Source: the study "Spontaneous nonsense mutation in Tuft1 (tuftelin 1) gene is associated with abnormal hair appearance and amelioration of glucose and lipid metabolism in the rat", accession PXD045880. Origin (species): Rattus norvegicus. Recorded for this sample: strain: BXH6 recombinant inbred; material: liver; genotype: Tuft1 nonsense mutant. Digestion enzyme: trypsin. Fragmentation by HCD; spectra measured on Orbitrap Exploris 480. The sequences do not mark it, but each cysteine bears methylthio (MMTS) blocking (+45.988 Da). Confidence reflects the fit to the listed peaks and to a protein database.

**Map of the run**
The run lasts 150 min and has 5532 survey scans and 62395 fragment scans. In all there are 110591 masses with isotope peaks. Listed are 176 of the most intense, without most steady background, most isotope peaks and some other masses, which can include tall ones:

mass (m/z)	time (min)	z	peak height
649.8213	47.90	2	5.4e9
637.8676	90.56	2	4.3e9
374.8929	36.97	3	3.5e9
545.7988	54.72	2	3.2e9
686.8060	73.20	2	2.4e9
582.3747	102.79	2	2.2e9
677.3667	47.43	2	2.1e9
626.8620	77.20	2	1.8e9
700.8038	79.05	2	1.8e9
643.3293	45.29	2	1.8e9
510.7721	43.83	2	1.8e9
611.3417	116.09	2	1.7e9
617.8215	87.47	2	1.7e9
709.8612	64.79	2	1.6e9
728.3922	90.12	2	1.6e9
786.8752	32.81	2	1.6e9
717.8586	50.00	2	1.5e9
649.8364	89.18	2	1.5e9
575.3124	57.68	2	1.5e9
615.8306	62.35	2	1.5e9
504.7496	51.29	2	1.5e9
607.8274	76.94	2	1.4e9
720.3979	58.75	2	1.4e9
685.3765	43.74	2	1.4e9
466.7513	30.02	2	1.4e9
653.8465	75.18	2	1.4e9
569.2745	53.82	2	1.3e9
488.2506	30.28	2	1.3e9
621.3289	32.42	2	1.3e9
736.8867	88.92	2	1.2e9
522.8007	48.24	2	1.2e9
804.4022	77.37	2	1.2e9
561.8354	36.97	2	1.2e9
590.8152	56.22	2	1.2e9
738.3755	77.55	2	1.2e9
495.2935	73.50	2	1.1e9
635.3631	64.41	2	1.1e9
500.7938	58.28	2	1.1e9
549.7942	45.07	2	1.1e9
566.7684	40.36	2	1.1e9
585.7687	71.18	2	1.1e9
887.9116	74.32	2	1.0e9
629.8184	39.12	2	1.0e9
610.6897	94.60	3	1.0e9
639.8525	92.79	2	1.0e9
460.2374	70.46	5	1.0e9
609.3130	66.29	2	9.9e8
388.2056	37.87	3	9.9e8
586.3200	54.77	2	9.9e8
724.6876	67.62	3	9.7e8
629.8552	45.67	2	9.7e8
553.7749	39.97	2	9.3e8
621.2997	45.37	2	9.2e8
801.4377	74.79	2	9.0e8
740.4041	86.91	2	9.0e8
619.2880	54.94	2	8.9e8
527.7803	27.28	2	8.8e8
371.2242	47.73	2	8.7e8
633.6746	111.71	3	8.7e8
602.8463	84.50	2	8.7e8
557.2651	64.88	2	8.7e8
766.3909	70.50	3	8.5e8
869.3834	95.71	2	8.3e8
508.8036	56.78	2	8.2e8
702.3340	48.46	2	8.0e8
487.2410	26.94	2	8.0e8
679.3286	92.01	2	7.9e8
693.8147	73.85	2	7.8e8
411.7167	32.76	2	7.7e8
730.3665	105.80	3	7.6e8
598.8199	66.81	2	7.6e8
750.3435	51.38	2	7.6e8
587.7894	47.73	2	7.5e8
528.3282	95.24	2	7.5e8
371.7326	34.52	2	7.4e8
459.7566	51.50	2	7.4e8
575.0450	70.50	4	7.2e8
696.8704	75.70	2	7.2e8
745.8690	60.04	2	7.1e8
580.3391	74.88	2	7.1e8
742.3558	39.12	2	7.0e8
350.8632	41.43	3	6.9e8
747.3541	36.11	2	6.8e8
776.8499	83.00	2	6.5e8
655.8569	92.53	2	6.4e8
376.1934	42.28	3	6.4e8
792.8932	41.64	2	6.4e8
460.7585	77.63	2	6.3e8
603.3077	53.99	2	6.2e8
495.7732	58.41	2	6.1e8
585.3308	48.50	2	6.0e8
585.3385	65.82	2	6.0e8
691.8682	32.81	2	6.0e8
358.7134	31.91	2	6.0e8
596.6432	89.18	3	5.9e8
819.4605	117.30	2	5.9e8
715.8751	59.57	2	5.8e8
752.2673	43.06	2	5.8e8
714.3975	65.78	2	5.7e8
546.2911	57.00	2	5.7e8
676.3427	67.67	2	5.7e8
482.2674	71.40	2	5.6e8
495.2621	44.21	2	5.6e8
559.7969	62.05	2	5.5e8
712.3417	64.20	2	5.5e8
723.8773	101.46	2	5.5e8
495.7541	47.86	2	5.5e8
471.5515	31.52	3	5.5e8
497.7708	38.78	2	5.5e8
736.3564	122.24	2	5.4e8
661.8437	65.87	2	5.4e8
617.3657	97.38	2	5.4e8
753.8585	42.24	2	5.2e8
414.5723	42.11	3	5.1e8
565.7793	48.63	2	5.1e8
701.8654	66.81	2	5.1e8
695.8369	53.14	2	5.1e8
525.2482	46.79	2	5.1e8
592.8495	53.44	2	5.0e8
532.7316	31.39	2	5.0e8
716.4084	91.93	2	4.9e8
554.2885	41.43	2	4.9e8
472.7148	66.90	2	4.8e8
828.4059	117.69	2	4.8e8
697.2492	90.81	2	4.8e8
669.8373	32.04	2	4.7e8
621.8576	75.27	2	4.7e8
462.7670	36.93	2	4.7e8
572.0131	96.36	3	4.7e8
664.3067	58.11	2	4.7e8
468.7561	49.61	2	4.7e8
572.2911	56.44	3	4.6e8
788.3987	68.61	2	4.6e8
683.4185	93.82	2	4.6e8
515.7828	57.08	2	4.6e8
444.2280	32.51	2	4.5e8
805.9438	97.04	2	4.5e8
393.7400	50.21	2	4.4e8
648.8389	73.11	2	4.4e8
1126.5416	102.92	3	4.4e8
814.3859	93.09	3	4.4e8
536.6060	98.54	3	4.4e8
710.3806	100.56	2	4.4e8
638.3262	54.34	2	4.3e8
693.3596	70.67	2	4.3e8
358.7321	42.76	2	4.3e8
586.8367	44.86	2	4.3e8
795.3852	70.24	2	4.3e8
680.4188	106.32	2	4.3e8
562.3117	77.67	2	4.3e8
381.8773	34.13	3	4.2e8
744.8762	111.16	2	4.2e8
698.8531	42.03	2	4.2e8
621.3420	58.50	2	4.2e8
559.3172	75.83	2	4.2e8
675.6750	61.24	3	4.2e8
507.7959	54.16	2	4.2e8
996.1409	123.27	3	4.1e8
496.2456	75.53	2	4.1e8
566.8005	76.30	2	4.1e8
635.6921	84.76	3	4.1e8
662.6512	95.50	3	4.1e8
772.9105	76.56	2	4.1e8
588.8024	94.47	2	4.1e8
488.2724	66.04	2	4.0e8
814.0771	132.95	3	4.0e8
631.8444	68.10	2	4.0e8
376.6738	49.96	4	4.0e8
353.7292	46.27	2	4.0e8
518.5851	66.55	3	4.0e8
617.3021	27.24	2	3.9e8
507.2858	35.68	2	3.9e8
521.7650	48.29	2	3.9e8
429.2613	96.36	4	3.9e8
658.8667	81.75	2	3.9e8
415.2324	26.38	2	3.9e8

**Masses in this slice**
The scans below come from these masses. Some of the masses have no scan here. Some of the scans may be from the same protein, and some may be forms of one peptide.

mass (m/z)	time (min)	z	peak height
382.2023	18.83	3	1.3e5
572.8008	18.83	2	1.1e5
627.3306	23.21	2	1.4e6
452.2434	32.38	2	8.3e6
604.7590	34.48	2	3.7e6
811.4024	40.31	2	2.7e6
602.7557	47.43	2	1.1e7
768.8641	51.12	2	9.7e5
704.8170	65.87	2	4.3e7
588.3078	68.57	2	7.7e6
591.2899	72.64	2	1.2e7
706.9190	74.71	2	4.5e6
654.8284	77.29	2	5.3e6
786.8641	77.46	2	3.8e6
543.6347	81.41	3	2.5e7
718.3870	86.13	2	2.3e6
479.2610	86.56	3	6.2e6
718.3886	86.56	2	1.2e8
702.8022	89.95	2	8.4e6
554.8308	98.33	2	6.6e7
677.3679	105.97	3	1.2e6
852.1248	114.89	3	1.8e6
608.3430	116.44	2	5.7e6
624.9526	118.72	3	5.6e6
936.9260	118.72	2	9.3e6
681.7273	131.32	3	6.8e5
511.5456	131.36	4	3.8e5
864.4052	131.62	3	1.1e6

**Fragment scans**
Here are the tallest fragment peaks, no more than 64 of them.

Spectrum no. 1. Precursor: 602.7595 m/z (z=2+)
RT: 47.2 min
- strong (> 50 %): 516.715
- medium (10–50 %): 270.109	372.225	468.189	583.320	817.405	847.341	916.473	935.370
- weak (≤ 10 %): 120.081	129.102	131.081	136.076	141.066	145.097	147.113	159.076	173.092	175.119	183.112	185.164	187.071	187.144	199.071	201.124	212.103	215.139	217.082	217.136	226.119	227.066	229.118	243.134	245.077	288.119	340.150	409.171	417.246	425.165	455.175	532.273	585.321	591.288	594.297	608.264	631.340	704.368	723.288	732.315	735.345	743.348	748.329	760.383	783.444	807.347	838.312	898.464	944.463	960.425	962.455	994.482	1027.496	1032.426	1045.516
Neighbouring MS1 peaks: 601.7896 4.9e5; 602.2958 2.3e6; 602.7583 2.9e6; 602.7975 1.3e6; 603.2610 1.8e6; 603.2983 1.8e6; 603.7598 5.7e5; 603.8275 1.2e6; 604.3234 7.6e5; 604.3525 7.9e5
Fragment annotation: 147.113 y1 +K; 372.225 y3 +PQ; 583.320 y5 +PN; 732.315 y6 +C; 847.341 y7 +D; 960.425 y8 +L; 245.077 b2 +ED; 129.102 y1-H2O; 227.066 b2-H2O; 340.150 b3-H2O; 455.175 b4-H2O; 217.082 a2
Call: EDLDCPNPQK
Certainty: 0.90
Protein: Collagen alpha-1(I) chain (Col1a1, P02454)

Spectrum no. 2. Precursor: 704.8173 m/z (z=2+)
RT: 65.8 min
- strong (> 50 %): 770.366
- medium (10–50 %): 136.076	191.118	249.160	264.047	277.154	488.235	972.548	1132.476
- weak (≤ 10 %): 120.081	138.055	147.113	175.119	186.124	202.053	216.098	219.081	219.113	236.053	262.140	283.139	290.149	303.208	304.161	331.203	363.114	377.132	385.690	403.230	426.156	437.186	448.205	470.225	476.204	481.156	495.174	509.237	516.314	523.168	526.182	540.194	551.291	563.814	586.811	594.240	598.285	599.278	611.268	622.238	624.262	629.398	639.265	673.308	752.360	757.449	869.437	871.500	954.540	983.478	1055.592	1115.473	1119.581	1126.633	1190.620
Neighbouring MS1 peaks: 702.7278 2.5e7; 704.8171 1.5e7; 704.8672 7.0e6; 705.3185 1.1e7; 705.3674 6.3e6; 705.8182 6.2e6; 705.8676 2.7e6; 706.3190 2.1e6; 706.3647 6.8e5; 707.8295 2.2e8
Fragment annotation: 147.113 y1 +K; 262.140 y2 +D; 488.235 y4 +PE; 673.308 y6 +GQ; 770.366 y7 +P; 385.690 y7(2+); 869.437 y8 +V; 983.478 y9 +N; 1132.476 y10 +C; 277.154 b2 +YL; 426.156 b3 +C; 540.194 b4 +N; 639.265 b5 +V; 470.225 y4-H2O; 598.285 y5-H2O; 752.360 y7-H2O; 523.168 b4-NH3; 622.238 b5-NH3; 249.160 a2; 611.268 a5; 236.053 int(CN-CO); 264.047 int(CN); 283.139 int(PGQ); 363.114 int(CNV); 377.132 int(LCN); 509.237 int(PGQPE); 624.262 int(PGQPED); 136.076 Imm-Y
Call: YLCNVPGQPEDK
Certainty: 0.99
Protein: Long-chain fatty acid transport protein 5 (Slc27a5, Q9ES38)
Probably co-isolated: AFAM(ox)TNQILVER [z=2] - 175.119 y1; 219.113 b2; 290.149 b3; 304.161 y2; 403.230 y3; 437.186 b4; 516.314 y4; 629.398 y5; 871.500 y7; 972.548 y8; 1119.581 y9; 1190.620 y10

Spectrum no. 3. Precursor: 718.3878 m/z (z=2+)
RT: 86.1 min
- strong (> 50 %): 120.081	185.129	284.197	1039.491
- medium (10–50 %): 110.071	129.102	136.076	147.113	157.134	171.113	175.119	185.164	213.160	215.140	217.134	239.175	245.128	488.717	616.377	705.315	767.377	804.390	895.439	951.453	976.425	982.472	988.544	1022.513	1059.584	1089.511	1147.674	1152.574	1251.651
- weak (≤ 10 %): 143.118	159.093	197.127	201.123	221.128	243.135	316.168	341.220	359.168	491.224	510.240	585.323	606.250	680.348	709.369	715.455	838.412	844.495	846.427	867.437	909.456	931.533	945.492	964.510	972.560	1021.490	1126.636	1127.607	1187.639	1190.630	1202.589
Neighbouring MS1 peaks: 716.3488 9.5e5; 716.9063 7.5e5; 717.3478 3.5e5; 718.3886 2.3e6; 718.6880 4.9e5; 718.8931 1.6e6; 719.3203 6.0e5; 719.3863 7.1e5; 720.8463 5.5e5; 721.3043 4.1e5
Fragment annotation: 147.113 y1 +K; 510.240 y4 +TCI; 680.348 y6 +GL; 767.377 y7 +S; 838.412 y8 +A; 895.439 y9 +G; 982.472 y10 +S; 1039.491 y11 +G; 1152.574 y12 +I; 1251.651 y13 +V; 185.129 b2 +IA; 284.197 b3 +V; 129.102 y1-H2O; 1021.490 y11-H2O; 157.134 a2; 341.220 int(AVIG)
Call: IAVIGSGASGLTCIK
Certainty: 0.99
Protein: Flavin-containing monooxygenase 5 (Fmo5, Q8K4C0)

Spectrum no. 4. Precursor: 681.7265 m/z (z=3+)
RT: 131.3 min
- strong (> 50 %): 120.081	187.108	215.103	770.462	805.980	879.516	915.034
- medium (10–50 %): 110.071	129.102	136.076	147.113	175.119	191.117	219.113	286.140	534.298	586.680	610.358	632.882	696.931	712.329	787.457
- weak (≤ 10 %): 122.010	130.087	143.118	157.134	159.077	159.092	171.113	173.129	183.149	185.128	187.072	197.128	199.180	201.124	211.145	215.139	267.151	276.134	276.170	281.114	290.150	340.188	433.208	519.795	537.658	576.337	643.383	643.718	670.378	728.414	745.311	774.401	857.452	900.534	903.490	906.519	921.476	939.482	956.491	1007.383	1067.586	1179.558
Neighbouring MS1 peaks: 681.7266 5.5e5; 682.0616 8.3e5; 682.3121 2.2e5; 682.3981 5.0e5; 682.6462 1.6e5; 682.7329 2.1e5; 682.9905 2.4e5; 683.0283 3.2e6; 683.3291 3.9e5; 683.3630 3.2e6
Fragment annotation: 175.119 y1 +R; 519.795 y8(2+); 576.337 y9(2+) +L; 632.882 y10(2+) +L; 696.931 y11(2+) +K; 770.462 y12(2+) +F; 805.980 y13(2+) +A; 879.516 y14(2+) +F; 586.680 y14(3+); 915.034 y15(2+) +A; 610.358 y15(3+); 643.383 y16(3+) +V; 215.103 b2 +DV; 286.140 b3 +A; 433.208 b4 +F; 906.519 y15-NH3(2+); 187.108 a2; 143.118 int(VA-CO); 171.113 int(VA); 191.117 int(AF-CO); 219.113 int(AF); 276.170 int(FK); 290.150 int(AFA); 120.081 Imm-F; 136.076 Imm-Y; 643.718 y16(3+)+i
Call: DVAFAFKLLFYGLNLRR
Certainty: 0.99
Protein: Long-chain fatty acid transport protein 5 (Slc27a5, Q9ES38)

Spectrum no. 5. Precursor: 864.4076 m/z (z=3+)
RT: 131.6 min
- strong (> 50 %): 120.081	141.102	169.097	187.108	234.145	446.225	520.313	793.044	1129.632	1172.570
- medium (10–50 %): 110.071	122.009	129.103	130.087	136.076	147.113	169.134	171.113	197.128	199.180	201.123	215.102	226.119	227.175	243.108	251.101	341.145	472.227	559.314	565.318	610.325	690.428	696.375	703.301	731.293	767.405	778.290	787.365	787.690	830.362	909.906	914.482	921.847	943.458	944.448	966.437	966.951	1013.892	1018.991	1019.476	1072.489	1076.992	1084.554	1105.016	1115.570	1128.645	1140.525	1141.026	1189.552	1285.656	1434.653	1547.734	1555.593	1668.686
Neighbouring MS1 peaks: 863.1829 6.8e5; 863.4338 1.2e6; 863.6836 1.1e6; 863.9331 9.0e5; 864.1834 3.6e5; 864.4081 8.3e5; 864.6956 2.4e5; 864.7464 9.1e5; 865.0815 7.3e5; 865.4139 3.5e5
Fragment annotation: 147.113 y1 +K; 234.145 y2 +S; 446.225 y4 +PD; 559.314 y5 +L; 696.375 y6 +H; 767.405 y7 +A; 914.482 y8 +F; 1172.570 y11 +GNS; 1285.656 y12 +L; 1434.653 y13 +C; 1547.734 y14 +I; 1018.991 y19(2+); 1105.016 y21(2+) +GD; 1140.525 y22(2+) +A; 215.102 b2 +DV; 129.103 y1-H2O; 130.087 y1-NH3; 187.108 a2; 226.119 int(PAG); 341.145 int(PAGD); 110.071 Imm-H; 120.081 Imm-F; 1141.026 y22(2+)+i
Call: DVPAGDGFDAVICLGNSFAHLPDSK
Certainty: 0.99
Protein: Glycine N-methyltransferase (Gnmt, P13255)

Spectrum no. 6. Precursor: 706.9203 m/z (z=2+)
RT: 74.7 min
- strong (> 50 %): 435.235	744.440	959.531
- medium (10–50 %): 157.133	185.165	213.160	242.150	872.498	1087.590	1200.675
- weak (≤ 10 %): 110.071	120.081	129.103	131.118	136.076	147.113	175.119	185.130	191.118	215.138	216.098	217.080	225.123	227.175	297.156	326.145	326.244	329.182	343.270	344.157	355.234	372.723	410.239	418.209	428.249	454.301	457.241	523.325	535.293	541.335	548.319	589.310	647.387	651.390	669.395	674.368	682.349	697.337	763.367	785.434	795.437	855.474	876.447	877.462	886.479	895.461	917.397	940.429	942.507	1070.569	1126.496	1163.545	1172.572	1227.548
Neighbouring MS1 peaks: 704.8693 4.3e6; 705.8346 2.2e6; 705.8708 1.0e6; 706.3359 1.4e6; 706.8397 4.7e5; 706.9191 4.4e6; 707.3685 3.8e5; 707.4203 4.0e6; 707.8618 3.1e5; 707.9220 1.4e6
Fragment annotation: 175.119 y1 +R; 435.235 y3 +PY; 548.319 y4 +I; 647.387 y5 +V; 744.440 y6 +P; 372.723 y6(2+); 872.498 y7 +Q; 959.531 y8 +S; 1087.590 y9 +Q; 1200.675 y10 +L; 213.160 b2 +VL; 326.244 b3 +L; 454.301 b4 +Q; 541.335 b5 +S; 669.395 b6 +Q; 418.209 y3-NH3; 855.474 y7-NH3; 942.507 y8-NH3; 1070.569 y9-NH3; 535.293 y9-H2O(2+); 523.325 b5-H2O; 185.165 a2; 216.098 int(QS); 227.175 int(LL); 242.150 int(LQ); 326.145 int(QSQ-H2O); 329.182 int(LQS); 344.157 int(QSQ); 355.234 int(LLQ); 457.241 int(LQSQ); 136.076 Imm-Y
Call: VLLQSQPVIPYR
Certainty: 0.99
Protein: Protein ABHD1 (Abhd1, Q5RK23)

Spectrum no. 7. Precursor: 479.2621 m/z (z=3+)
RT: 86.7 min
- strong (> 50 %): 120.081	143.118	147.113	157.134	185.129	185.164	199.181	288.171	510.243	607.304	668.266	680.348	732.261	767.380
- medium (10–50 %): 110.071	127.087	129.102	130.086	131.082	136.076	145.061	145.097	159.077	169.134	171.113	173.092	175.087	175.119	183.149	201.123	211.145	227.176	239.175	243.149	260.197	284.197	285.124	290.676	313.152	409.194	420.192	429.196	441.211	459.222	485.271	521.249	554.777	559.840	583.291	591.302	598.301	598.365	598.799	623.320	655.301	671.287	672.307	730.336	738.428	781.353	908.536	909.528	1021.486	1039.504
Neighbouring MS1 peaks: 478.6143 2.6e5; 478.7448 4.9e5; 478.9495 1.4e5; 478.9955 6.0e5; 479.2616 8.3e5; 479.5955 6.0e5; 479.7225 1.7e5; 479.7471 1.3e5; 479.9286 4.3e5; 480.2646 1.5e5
The same neutral mass as scan 3, in a different charge state. The peaks in common include scan 3's b2, b3, y1, y4, y6 and y7.
Fragment annotation: 147.113 y1 +K; 260.197 y2 +I; 409.194 y3 +C; 510.243 y4 +T; 680.348 y6 +GL; 767.380 y7 +S; 185.129 b2 +IA; 284.197 b3 +V; 129.102 y1-H2O; 130.086 y1-NH3; 1021.486 y11-H2O; 157.134 a2
Call: IAVIGSGASGLTCIK
Certainty: 0.99
Protein: Flavin-containing monooxygenase 5 (Fmo5, Q8K4C0)

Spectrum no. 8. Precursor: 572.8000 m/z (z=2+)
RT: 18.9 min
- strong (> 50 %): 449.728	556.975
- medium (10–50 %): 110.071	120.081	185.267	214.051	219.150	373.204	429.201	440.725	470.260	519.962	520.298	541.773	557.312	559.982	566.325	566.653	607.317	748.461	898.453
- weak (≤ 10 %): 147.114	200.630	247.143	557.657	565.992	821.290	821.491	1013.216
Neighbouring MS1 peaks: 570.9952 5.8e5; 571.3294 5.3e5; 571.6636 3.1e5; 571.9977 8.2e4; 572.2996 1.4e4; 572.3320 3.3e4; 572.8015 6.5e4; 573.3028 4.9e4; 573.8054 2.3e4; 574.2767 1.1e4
Fragment annotation: 147.114 y1 +K; 373.204 y3 +PE; 470.260 y4 +P; 607.317 y5 +H; 898.453 y8 +PGH; 449.728 y8(2+); 247.143 b2 +FV; 440.725 y8-H2O(2+); 219.150 a2; 110.071 Imm-H; 120.081 Imm-F
Call: FVPGHHPPEK
Certainty: 0.99
Protein: Heat shock protein family A (Hsp70) member 12B (Hspa12b, A0A8I5Y935)

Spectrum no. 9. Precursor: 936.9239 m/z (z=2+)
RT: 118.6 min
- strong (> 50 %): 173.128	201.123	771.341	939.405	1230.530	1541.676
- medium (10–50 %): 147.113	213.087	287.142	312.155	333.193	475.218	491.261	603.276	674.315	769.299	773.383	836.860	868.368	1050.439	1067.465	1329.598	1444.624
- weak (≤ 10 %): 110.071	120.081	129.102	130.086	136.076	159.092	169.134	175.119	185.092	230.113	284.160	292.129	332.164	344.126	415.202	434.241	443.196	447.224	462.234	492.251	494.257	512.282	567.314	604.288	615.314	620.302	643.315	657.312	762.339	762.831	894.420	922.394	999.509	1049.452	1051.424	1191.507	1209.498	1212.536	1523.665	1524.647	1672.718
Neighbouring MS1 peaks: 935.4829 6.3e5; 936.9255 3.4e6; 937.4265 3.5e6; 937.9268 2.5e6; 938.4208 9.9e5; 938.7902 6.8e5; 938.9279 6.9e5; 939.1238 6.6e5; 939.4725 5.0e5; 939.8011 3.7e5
Fragment annotation: 147.113 y1 +K; 333.193 y2 +W; 434.241 y3 +T; 491.261 y4 +G; 620.302 y5 +E; 769.299 y6 +C; 868.368 y7 +V; 939.405 y8 +A; 1067.465 y9 +Q; 1230.530 y10 +Y; 1329.598 y11 +V; 1444.624 y12 +D; 1541.676 y13 +P; 771.341 y13(2+); 1672.718 y14 +M; 836.860 y14(2+); 201.123 b2 +SL; 332.164 b3 +M; 643.315 b6 +PDV; 129.102 y1-H2O; 130.086 y1-NH3; 603.276 y5-NH3; 1049.452 y9-H2O; 1050.439 y9-NH3; 1523.665 y13-H2O; 1524.647 y13-NH3; 762.339 y13-H2O(2+); 762.831 y13-NH3(2+); 173.128 a2; 615.314 a6; 185.092 int(PD-CO); 213.087 int(PD); 292.129 int(YQ); 312.155 int(PDV); 344.126 int(MPD); 443.196 int(MPDV); 462.234 int(VYQA); 475.218 int(PDVY); 674.315 int(PDVYQA); 136.076 Imm-Y; 159.092 Imm-W
Call: SLMPDVYQAVCEGTWK
Certainty: 0.99
Protein: Long-chain fatty acid transport protein 5 (Slc27a5, Q9ES38)

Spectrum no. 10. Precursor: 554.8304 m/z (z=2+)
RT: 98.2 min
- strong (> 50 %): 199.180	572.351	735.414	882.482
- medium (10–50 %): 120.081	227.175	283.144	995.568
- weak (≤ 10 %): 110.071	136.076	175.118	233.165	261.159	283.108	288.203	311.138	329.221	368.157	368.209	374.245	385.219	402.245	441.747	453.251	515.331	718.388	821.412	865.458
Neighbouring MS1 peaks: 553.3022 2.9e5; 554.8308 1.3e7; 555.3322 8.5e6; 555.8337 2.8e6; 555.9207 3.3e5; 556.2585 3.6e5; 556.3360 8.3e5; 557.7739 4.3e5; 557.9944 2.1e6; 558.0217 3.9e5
Fragment annotation: 175.118 y1 +R; 288.203 y2 +L; 402.245 y3 +N; 515.331 y4 +L; 572.351 y5 +G; 735.414 y6 +Y; 368.209 y6(2+); 882.482 y7 +F; 441.747 y7(2+); 995.568 y8 +L; 227.175 b2 +LL; 374.245 b3 +F; 385.219 y3-NH3; 718.388 y6-NH3; 865.458 y7-NH3; 199.180 a2; 233.165 int(LF-CO); 261.159 int(LF); 283.144 int(FY-CO); 311.138 int(FY); 368.157 int(FYG); 120.081 Imm-F; 136.076 Imm-Y
Call: LLFYGLNLR
Certainty: 0.99
Protein: Long-chain fatty acid transport protein 5 (Slc27a5, Q9ES38)

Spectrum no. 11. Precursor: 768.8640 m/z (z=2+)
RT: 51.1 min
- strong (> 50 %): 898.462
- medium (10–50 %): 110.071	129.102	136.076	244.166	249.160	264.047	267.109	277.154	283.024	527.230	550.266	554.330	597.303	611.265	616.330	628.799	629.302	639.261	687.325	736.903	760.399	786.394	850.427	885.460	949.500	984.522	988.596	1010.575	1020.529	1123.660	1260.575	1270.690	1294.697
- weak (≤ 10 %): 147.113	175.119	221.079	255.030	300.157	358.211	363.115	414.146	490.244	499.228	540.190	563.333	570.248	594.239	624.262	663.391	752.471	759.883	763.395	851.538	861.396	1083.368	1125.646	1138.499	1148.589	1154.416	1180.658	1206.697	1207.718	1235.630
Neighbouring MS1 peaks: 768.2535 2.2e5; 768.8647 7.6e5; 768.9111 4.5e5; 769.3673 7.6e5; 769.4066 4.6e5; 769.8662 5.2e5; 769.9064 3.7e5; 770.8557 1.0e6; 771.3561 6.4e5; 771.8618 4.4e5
Relative to scan 2, the neutral mass is about 128.09 Da heavier. Recurring here: that scan's b2, b4, b5 and y1. Shifted by that mass: that scan's y4 to 616.330 (y5 here), y7 to 898.462 (y8 here), y10 to 1260.575 (y11 here).
Fragment annotation: 147.113 y1 +K; 616.330 y5; 898.462 y8 +PGQ; 1260.575 y11 +CNV; 687.325 y12(2+) +L; 277.154 b2 +YL; 540.190 b4 +CN; 639.261 b5 +V; 129.102 y1-H2O; 249.160 a2; 611.265 a5; 363.115 int(CNV); 624.262 int(PGQPED); 136.076 Imm-Y
Call: YLCNVPGQPEDKK
Certainty: 0.99
Protein: Long-chain fatty acid transport protein 5 (Slc27a5, Q9ES38)

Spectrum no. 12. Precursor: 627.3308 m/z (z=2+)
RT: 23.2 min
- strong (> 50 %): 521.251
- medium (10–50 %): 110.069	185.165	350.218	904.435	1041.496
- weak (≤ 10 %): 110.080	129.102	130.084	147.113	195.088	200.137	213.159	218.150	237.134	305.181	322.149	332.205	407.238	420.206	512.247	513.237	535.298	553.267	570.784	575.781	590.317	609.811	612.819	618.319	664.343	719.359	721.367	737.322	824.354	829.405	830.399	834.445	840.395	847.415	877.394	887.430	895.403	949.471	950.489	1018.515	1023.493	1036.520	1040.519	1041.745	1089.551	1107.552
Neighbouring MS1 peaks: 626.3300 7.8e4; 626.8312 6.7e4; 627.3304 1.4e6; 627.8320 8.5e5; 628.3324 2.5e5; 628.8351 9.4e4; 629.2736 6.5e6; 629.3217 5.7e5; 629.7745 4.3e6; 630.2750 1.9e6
Fragment annotation: 147.113 y1 +K; 218.150 y2 +A; 305.181 y3 +S; 420.206 y4 +D; 590.317 y6 +GL; 719.359 y7 +E; 847.415 y8 +Q; 904.435 y9 +G; 1041.496 y10 +H; 521.251 y10(2+); 570.784 y11(2+) +V; 213.159 b2 +LV; 350.218 b3 +H; 407.238 b4 +G; 535.298 b5 +Q; 664.343 b6 +E; 721.367 b7 +G; 834.445 b8 +L; 949.471 b9 +D; 1107.552 b11 +SA; 129.102 y1-H2O; 130.084 y1-NH3; 200.137 y2-H2O; 829.405 y8-H2O; 830.399 y8-NH3; 1023.493 y10-H2O; 512.247 y10-H2O(2+); 332.205 b3-H2O; 185.165 a2; 618.319 precursor-H2O(2+); 195.088 int(HG); 237.134 int(VH); 110.069 Imm-H
Call: LVHGQEGLDSAK
Certainty: 0.99
Protein: Tyrosine--tRNA ligase, mitochondrial (Yars2, Q5I0L3)

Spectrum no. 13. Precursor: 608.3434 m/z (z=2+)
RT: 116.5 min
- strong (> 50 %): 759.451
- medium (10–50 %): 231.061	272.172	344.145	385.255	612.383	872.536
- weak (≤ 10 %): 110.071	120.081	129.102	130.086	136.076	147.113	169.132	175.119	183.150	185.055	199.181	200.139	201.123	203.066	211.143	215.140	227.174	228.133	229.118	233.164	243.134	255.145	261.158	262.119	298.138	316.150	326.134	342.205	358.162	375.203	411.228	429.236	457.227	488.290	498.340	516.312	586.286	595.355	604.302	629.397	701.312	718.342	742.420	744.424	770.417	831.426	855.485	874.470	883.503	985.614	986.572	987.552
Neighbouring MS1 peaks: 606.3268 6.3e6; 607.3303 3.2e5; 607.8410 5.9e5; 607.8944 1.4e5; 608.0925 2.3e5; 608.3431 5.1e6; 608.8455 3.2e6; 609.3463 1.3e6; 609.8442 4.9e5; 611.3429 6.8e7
Fragment annotation: 175.119 y1 +R; 272.172 y2 +P; 385.255 y3 +I; 498.340 y4 +I; 612.383 y5 +N; 759.451 y6 +F; 872.536 y7 +I; 985.614 y8 +L; 231.061 b2 +DD; 344.145 b3 +L; 457.227 b4 +I; 604.302 b5 +F; 718.342 b6 +N; 831.426 b7 +I; 255.145 y2-NH3; 595.355 y5-NH3; 742.420 y6-NH3; 326.134 b3-H2O; 586.286 b5-H2O; 701.312 b6-NH3; 203.066 a2; 316.150 a3; 429.236 a4; 183.150 int(IP-CO); 199.181 int(LI-CO); 200.139 int(NI-CO); 201.123 int(DL-CO); 211.143 int(IP); 227.174 int(LI); 228.133 int(NI); 229.118 int(DL); 233.164 int(IF-CO); 261.158 int(IF); 262.119 int(FN); 342.205 int(DLI); 375.203 int(IFN); 488.290 int(LIFN); 120.081 Imm-F
Call: DDLIFNIIPR
Certainty: 0.99
Protein: Transmembrane protein 126A (Tmem126a, Q5HZA9)

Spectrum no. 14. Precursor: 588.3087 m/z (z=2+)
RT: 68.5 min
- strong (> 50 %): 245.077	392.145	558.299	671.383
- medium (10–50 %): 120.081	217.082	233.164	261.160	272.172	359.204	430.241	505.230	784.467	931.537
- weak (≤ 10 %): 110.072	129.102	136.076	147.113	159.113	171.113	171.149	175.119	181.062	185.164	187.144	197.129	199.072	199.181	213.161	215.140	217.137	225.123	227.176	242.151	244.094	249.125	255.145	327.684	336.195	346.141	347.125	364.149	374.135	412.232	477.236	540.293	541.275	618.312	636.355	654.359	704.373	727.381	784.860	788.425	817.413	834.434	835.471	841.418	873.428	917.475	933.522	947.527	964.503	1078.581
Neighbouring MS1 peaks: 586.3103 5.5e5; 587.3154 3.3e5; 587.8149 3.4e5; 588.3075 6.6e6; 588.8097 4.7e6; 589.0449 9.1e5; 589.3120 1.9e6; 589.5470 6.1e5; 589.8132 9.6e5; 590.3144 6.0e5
Fragment annotation: 175.119 y1 +R; 272.172 y2 +P; 359.204 y3 +S; 430.241 y4 +A; 558.299 y5 +Q; 671.383 y6 +I; 336.195 y6(2+); 784.467 y7 +L; 931.537 y8 +F; 245.077 b2 +DE; 392.145 b3 +F; 505.230 b4 +L; 618.312 b5 +I; 817.413 b7 +QA; 255.145 y2-NH3; 412.232 y4-H2O; 540.293 y5-H2O; 541.275 y5-NH3; 654.359 y6-NH3; 327.684 y6-NH3(2+); 374.135 b3-H2O; 217.082 a2; 364.149 a3; 477.236 a4; 199.181 int(LI-CO); 227.176 int(LI); 233.164 int(FL-CO); 242.151 int(IQ); 261.160 int(FL); 120.081 Imm-F
Call: DEFLIQASPR
Certainty: 0.99
Protein: Ras-related protein Rab-7a (Rab7a, P09527)

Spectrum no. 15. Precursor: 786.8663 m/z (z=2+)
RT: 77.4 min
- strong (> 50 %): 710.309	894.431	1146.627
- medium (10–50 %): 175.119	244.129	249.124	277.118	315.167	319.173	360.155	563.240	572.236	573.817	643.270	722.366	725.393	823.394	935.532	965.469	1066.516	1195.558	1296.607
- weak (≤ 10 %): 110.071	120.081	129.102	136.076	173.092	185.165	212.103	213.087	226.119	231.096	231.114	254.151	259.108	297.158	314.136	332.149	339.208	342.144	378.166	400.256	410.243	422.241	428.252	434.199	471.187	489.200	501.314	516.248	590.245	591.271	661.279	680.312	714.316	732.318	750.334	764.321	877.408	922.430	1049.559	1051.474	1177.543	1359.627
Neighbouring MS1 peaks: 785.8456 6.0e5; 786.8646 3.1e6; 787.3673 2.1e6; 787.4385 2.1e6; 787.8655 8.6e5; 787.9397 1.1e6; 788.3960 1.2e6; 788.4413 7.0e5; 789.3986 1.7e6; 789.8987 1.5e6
Fragment annotation: 175.119 y1 +R; 319.173 y3 +GS; 434.199 y4 +D; 563.240 y5 +E; 710.309 y6 +F; 823.394 y7 +I; 894.431 y8 +A; 965.469 y9 +A; 1066.516 y10 +T; 1195.558 y11 +E; 1296.607 y12 +T; 277.118 b2 +EF; 378.166 b3 +T; 750.334 b7; 877.408 y8-NH3; 1177.543 y11-H2O; 259.108 b2-H2O; 360.155 b3-H2O; 489.200 b4-H2O; 590.245 b5-H2O; 661.279 b6-H2O; 732.318 b7-H2O; 249.124 a2; 173.092 int(TA); 213.087 int(TE-H2O); 226.119 int(TAA-H2O); 231.096 int(TE); 244.129 int(TAA); 120.081 Imm-F
Call: EFTETAAIFEDGSR
Certainty: 0.99
Protein: Flavin-containing monooxygenase 5 (Fmo5, Q8K4C0)

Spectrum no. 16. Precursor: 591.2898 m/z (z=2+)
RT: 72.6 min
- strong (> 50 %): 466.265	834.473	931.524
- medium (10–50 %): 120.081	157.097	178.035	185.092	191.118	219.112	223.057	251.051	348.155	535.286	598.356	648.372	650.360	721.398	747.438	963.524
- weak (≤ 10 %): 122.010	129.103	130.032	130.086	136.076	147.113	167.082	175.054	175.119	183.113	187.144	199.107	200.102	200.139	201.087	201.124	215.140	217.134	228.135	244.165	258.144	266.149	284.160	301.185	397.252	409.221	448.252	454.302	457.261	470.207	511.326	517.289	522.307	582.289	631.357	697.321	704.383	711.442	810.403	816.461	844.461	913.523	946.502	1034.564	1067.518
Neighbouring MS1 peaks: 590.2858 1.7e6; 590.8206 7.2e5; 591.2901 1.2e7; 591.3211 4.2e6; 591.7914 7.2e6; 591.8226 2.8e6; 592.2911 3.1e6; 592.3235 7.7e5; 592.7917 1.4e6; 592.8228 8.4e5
Fragment annotation: 147.113 y1 +K; 244.165 y2 +P; 301.185 y3 +G; 448.252 y4 +F; 535.286 y5 +S; 648.372 y6 +I; 747.438 y7 +V; 834.473 y8 +S; 931.524 y9 +P; 466.265 y9(2+); 251.051 b2 +CT; 129.103 y1-H2O; 130.086 y1-NH3; 284.160 y3-NH3; 816.461 y8-H2O; 457.261 y9-H2O(2+); 122.010 a1; 223.057 a2; 157.097 int(PS-CO); 167.082 int(PS-H2O); 183.113 int(IS-H2O); 185.092 int(PS); 199.107 int(TP); 201.124 int(IS); 120.081 Imm-F
Call: CTPSVISFGPK
Certainty: 0.99
Protein: Heat shock protein 105 kDa (Hsph1, Q66HA8)
Probably co-isolated: FAELAQIYAR [z=2] - 175.119 y1; 219.112 b2; 348.155 b3; 409.221 y3; 650.360 y5; 721.398 y6; 963.524 y8; 1034.564 y9

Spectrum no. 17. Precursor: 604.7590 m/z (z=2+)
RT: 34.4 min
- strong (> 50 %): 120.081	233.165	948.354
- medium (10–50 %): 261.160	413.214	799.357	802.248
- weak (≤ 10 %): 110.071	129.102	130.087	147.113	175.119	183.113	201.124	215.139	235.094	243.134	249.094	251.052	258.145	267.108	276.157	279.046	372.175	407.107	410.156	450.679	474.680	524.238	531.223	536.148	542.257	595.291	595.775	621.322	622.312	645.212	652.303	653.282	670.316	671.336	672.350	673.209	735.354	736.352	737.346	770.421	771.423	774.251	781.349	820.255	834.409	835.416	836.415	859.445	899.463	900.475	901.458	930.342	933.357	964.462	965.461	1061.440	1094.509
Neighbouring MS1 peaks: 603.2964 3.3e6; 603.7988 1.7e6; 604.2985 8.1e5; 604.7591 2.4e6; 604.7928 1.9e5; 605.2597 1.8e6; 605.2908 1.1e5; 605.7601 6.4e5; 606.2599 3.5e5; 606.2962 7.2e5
Fragment annotation: 147.113 y1 +K; 276.157 y2 +E; 413.214 y3 +H; 542.257 y4 +E; 670.316 y5 +Q; 799.357 y6 +E; 948.354 y7 +C; 474.680 y7(2+); 1061.440 y8 +I; 531.223 y8(2+); 261.160 b2 +FI; 410.156 b3 +C; 933.357 b7; 129.102 y1-H2O; 130.087 y1-NH3; 258.145 y2-H2O; 652.303 y5-H2O; 653.282 y5-NH3; 781.349 y6-H2O; 930.342 y7-H2O; 233.165 a2; 251.052 int(CE-CO); 267.108 int(EH); 279.046 int(CE); 407.107 int(CEQ); 536.148 int(CEQE); 110.071 Imm-H; 120.081 Imm-F
Call: FICEQEHEK
Certainty: 0.99
Protein: Heat shock protein 105 kDa (Hsph1, Q66HA8)

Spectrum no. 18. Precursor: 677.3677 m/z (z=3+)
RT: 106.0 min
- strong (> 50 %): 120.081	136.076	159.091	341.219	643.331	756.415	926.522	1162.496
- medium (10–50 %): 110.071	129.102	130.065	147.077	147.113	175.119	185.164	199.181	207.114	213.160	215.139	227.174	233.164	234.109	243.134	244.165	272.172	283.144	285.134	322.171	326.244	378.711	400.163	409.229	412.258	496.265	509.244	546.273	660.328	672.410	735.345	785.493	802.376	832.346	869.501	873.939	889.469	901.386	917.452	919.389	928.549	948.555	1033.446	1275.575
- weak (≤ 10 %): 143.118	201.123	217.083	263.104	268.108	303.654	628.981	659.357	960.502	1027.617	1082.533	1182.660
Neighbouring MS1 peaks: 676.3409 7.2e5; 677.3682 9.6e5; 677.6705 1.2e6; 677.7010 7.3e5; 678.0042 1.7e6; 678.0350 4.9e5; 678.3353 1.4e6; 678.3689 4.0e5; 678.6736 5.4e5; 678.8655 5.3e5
Fragment annotation: 147.113 y1 +K; 244.165 y2 +P; 341.219 y3 +P; 412.258 y4 +A; 672.410 y6 +FI; 785.493 y7 +L; 948.555 y8 +Y; 1182.660 y10 +SF; 509.244 b5; 303.654 b6(2+) +P; 735.345 b7 +E; 1082.533 b10 +LSF; 129.102 y1-H2O; 917.452 b9-H2O; 110.071 Imm-H; 120.081 Imm-F; 136.076 Imm-Y
Call: SHLGNPELSFYLFIAPPK
Certainty: 0.98
Protein: Tether containing UBX domain for GLUT4 (Aspscr1, A6HLH6)

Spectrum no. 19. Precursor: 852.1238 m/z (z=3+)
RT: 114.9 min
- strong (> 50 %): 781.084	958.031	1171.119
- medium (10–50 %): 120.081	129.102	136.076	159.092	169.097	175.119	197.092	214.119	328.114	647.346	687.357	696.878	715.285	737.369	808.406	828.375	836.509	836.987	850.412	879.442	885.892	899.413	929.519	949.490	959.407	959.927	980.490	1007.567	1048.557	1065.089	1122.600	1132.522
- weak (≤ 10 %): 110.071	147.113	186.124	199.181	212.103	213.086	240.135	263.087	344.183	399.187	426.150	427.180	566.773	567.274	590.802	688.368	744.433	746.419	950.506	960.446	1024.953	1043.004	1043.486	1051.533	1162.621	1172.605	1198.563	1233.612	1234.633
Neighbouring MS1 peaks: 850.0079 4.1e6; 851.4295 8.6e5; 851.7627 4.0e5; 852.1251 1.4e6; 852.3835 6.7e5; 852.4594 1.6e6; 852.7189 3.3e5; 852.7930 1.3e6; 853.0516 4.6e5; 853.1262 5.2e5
Fragment annotation: 175.119 y1 +R; 687.357 y5; 344.183 y5(2+); 949.490 y7 +VY; 1048.557 y8 +V; 744.433 y12(2+); 929.519 y16(2+); 958.031 y17(2+) +G; 1007.567 y18(2+) +V; 1065.089 y19(2+) +D; 1122.600 y20(2+) +D; 1171.119 y21(2+) +P; 781.084 y21(3+); 214.119 b2 +VN; 197.092 b2-NH3; 186.124 a2; 212.103 int(NP); 213.086 int(PD); 328.114 int(PDD); 427.180 int(PDDV); 136.076 Imm-Y; 159.092 Imm-W
Call: VNPDDVGGEALGRLLVVYPWTQR
Certainty: 0.99
Protein: Hemoglobin subunit beta-1 (Hbb, P02091) (or a close relative)

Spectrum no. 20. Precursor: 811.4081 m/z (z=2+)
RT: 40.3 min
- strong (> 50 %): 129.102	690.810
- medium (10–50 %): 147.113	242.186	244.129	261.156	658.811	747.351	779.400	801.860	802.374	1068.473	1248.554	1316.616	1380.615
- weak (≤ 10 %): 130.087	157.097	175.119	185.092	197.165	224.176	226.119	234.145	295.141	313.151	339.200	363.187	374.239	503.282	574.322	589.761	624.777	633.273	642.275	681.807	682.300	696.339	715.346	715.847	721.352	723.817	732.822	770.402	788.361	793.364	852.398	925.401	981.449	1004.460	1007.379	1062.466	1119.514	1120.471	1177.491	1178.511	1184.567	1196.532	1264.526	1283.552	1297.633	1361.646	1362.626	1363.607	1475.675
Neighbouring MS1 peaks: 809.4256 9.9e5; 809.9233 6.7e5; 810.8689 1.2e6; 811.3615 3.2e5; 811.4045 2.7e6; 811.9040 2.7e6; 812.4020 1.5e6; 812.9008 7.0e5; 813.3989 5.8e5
Fragment annotation: 147.113 y1 +K; 261.156 y2 +N; 374.239 y3 +I; 503.282 y4 +E; 574.322 y5 +A; 721.352 y6 +M(ox); 852.398 y7 +M; 981.449 y8 +E; 1068.473 y9 +S; 1196.532 y10 +Q; 1283.552 y11 +S; 642.275 y11(2+); 1380.615 y12 +P; 690.810 y12(2+); 747.351 y13(2+) +L; 242.186 b2 +KL; 770.402 b7; 1119.514 b10 +MM(ox)A; 1248.554 b11 +E; 624.777 b11(2+); 1361.646 b12 +I; 1475.675 b13 +N; 129.102 y1-H2O; 130.087 y1-NH3; 244.129 y2-NH3; 1178.511 y10-H2O; 589.761 y10-H2O(2+); 633.273 y11-H2O(2+); 1316.616 y12-CH4SO; 1362.626 y12-H2O; 1363.607 y12-NH3; 658.811 y12-CH4SO(2+); 681.807 y12-H2O(2+); 682.300 y12-NH3(2+); 224.176 b2-H2O; 1184.567 b11-CH4SO; 779.400 precursor-CH4SO(2+); 157.097 int(PS-CO); 185.092 int(PS); 295.141 int(PSQ-H2O); 313.151 int(PSQ)
Call: KLPSQSEMM(ox)AEINK
Certainty: 0.80
Also possible: KLPSQSEM(ox)MAEINK (0.10)
Same sequence; the site is what is uncertain.
Protein: Flavin-containing monooxygenase 5 (Fmo5, Q8K4C0)

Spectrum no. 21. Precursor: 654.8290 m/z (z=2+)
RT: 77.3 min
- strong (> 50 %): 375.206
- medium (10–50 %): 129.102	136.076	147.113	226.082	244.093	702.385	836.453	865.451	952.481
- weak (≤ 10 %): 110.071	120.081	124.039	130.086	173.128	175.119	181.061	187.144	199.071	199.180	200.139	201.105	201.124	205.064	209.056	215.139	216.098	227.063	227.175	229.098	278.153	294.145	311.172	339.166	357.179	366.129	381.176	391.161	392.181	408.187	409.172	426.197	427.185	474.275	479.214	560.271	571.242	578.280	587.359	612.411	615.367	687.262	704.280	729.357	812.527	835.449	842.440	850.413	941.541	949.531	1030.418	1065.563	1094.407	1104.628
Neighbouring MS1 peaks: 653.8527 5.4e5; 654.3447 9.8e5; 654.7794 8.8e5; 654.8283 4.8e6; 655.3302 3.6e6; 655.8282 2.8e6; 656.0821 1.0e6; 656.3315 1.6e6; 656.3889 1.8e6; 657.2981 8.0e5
Fragment annotation: 147.113 y1 +K; 278.153 y2 +M; 375.206 y3 +P; 474.275 y4 +V; 587.359 y5 +L; 702.385 y6 +D; 865.451 y7 +Y; 952.481 y8 +S; 1065.563 y9 +L; 244.093 b2 +EN; 357.179 b3 +L; 129.102 y1-H2O; 130.086 y1-NH3; 226.082 b2-H2O; 227.063 b2-NH3; 339.166 b3-H2O; 426.197 b4-H2O; 427.185 b4-NH3; 216.098 a2; 173.128 int(LS-CO); 201.124 int(LS); 366.129 int(SYD); 392.181 int(YDL); 479.214 int(LSYD); 136.076 Imm-Y
Call: ENLSYDLVPMK
Certainty: 0.99
Protein: Heat shock protein 105 kDa (Hsph1, Q66HA8)

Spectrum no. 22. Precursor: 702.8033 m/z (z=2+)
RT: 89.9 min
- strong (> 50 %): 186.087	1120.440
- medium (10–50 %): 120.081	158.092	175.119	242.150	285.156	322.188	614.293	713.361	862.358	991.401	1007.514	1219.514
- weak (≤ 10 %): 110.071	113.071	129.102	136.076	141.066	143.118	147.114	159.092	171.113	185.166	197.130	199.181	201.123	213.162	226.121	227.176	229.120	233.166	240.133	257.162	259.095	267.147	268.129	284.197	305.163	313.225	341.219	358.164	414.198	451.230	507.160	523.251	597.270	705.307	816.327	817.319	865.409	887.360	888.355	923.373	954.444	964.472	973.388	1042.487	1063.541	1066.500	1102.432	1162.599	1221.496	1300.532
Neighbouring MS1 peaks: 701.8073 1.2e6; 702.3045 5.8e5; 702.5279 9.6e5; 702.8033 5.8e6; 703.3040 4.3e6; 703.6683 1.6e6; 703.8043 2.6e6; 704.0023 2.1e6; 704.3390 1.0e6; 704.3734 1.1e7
Fragment annotation: 175.119 y1 +R; 322.188 y2 +F; 451.230 y3 +E; 614.293 y4 +Y; 713.361 y5 +V; 862.358 y6 +C; 991.401 y7 +E; 1120.440 y8 +E; 1219.514 y9 +V; 186.087 b2 +NA; 285.156 b3 +V; 414.198 b4 +E; 305.163 y2-NH3; 597.270 y4-NH3; 973.388 y7-H2O; 1102.432 y8-H2O; 267.147 b3-H2O; 268.129 b3-NH3; 158.092 a2; 257.162 a3; 143.118 int(AV-CO); 171.113 int(AV); 201.123 int(VE-CO); 229.120 int(VE); 507.160 int(VEEC); 120.081 Imm-F; 136.076 Imm-Y
Call: NAVEECVYEFR
Certainty: 0.99
Protein: Heat shock protein 105 kDa (Hsph1, Q66HA8)

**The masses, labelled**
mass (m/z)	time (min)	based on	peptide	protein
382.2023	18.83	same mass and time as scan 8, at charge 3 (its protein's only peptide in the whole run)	FVPGHHPPEK	Hspa12b (rests on one peptide)
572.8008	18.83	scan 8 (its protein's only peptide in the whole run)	FVPGHHPPEK	Hspa12b (rests on one peptide)
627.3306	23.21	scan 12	LVHGQEGLDSAK	Yars2
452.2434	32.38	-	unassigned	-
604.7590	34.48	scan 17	FICEQEHEK	Hsph1
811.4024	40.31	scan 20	KLPSQSEMM(ox)AEINK (site uncertain)	Fmo5
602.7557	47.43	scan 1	EDLDCPNPQK	Col1a1
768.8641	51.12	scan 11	YLCNVPGQPEDKK	Slc27a5
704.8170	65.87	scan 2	YLCNVPGQPEDK	Slc27a5
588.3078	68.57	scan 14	DEFLIQASPR	Rab7a
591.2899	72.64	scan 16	CTPSVISFGPK	Hsph1
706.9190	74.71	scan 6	VLLQSQPVIPYR	Abhd1
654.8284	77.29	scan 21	ENLSYDLVPMK	Hsph1
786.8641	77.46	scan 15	EFTETAAIFEDGSR	Fmo5
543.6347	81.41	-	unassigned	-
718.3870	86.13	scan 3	IAVIGSGASGLTCIK	Fmo5
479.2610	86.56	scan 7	IAVIGSGASGLTCIK	Fmo5
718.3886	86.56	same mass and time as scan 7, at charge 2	IAVIGSGASGLTCIK	Fmo5
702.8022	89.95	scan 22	NAVEECVYEFR	Hsph1
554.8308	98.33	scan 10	LLFYGLNLR	Slc27a5
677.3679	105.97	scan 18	SHLGNPELSFYLFIAPPK	Aspscr1
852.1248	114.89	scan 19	VNPDDVGGEALGRLLVVYPWTQR	Hbb (or a close relative)
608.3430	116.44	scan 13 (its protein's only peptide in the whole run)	DDLIFNIIPR	Tmem126a (rests on one peptide)
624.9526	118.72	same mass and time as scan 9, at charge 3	SLMPDVYQAVCEGTWK	Slc27a5
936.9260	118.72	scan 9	SLMPDVYQAVCEGTWK	Slc27a5
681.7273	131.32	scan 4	DVAFAFKLLFYGLNLRR	Slc27a5
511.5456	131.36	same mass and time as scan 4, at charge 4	DVAFAFKLLFYGLNLRR	Slc27a5
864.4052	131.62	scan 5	DVPAGDGFDAVICLGNSFAHLPDSK	Gnmt

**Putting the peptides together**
- Scans 2, 4, 9, 10 and 11: 5 peptides of Long-chain fatty acid transport protein 5 (Slc27a5, Q9ES38). These scans cover residues 90-106, 388-400 and 674-689 of its 690 residues.
- Scans 3, 7, 15 and 20: 3 peptides of Flavin-containing monooxygenase 5 (Fmo5, Q8K4C0). These scans cover residues 6-20, 306-319 and 398-411 of its 533 residues.
- Scans 16, 17, 21 and 22: 4 peptides of Heat shock protein 105 kDa (Hsph1, Q66HA8). These scans cover residues 34-44, 85-95, 637-647 and 657-665 of its 858 residues.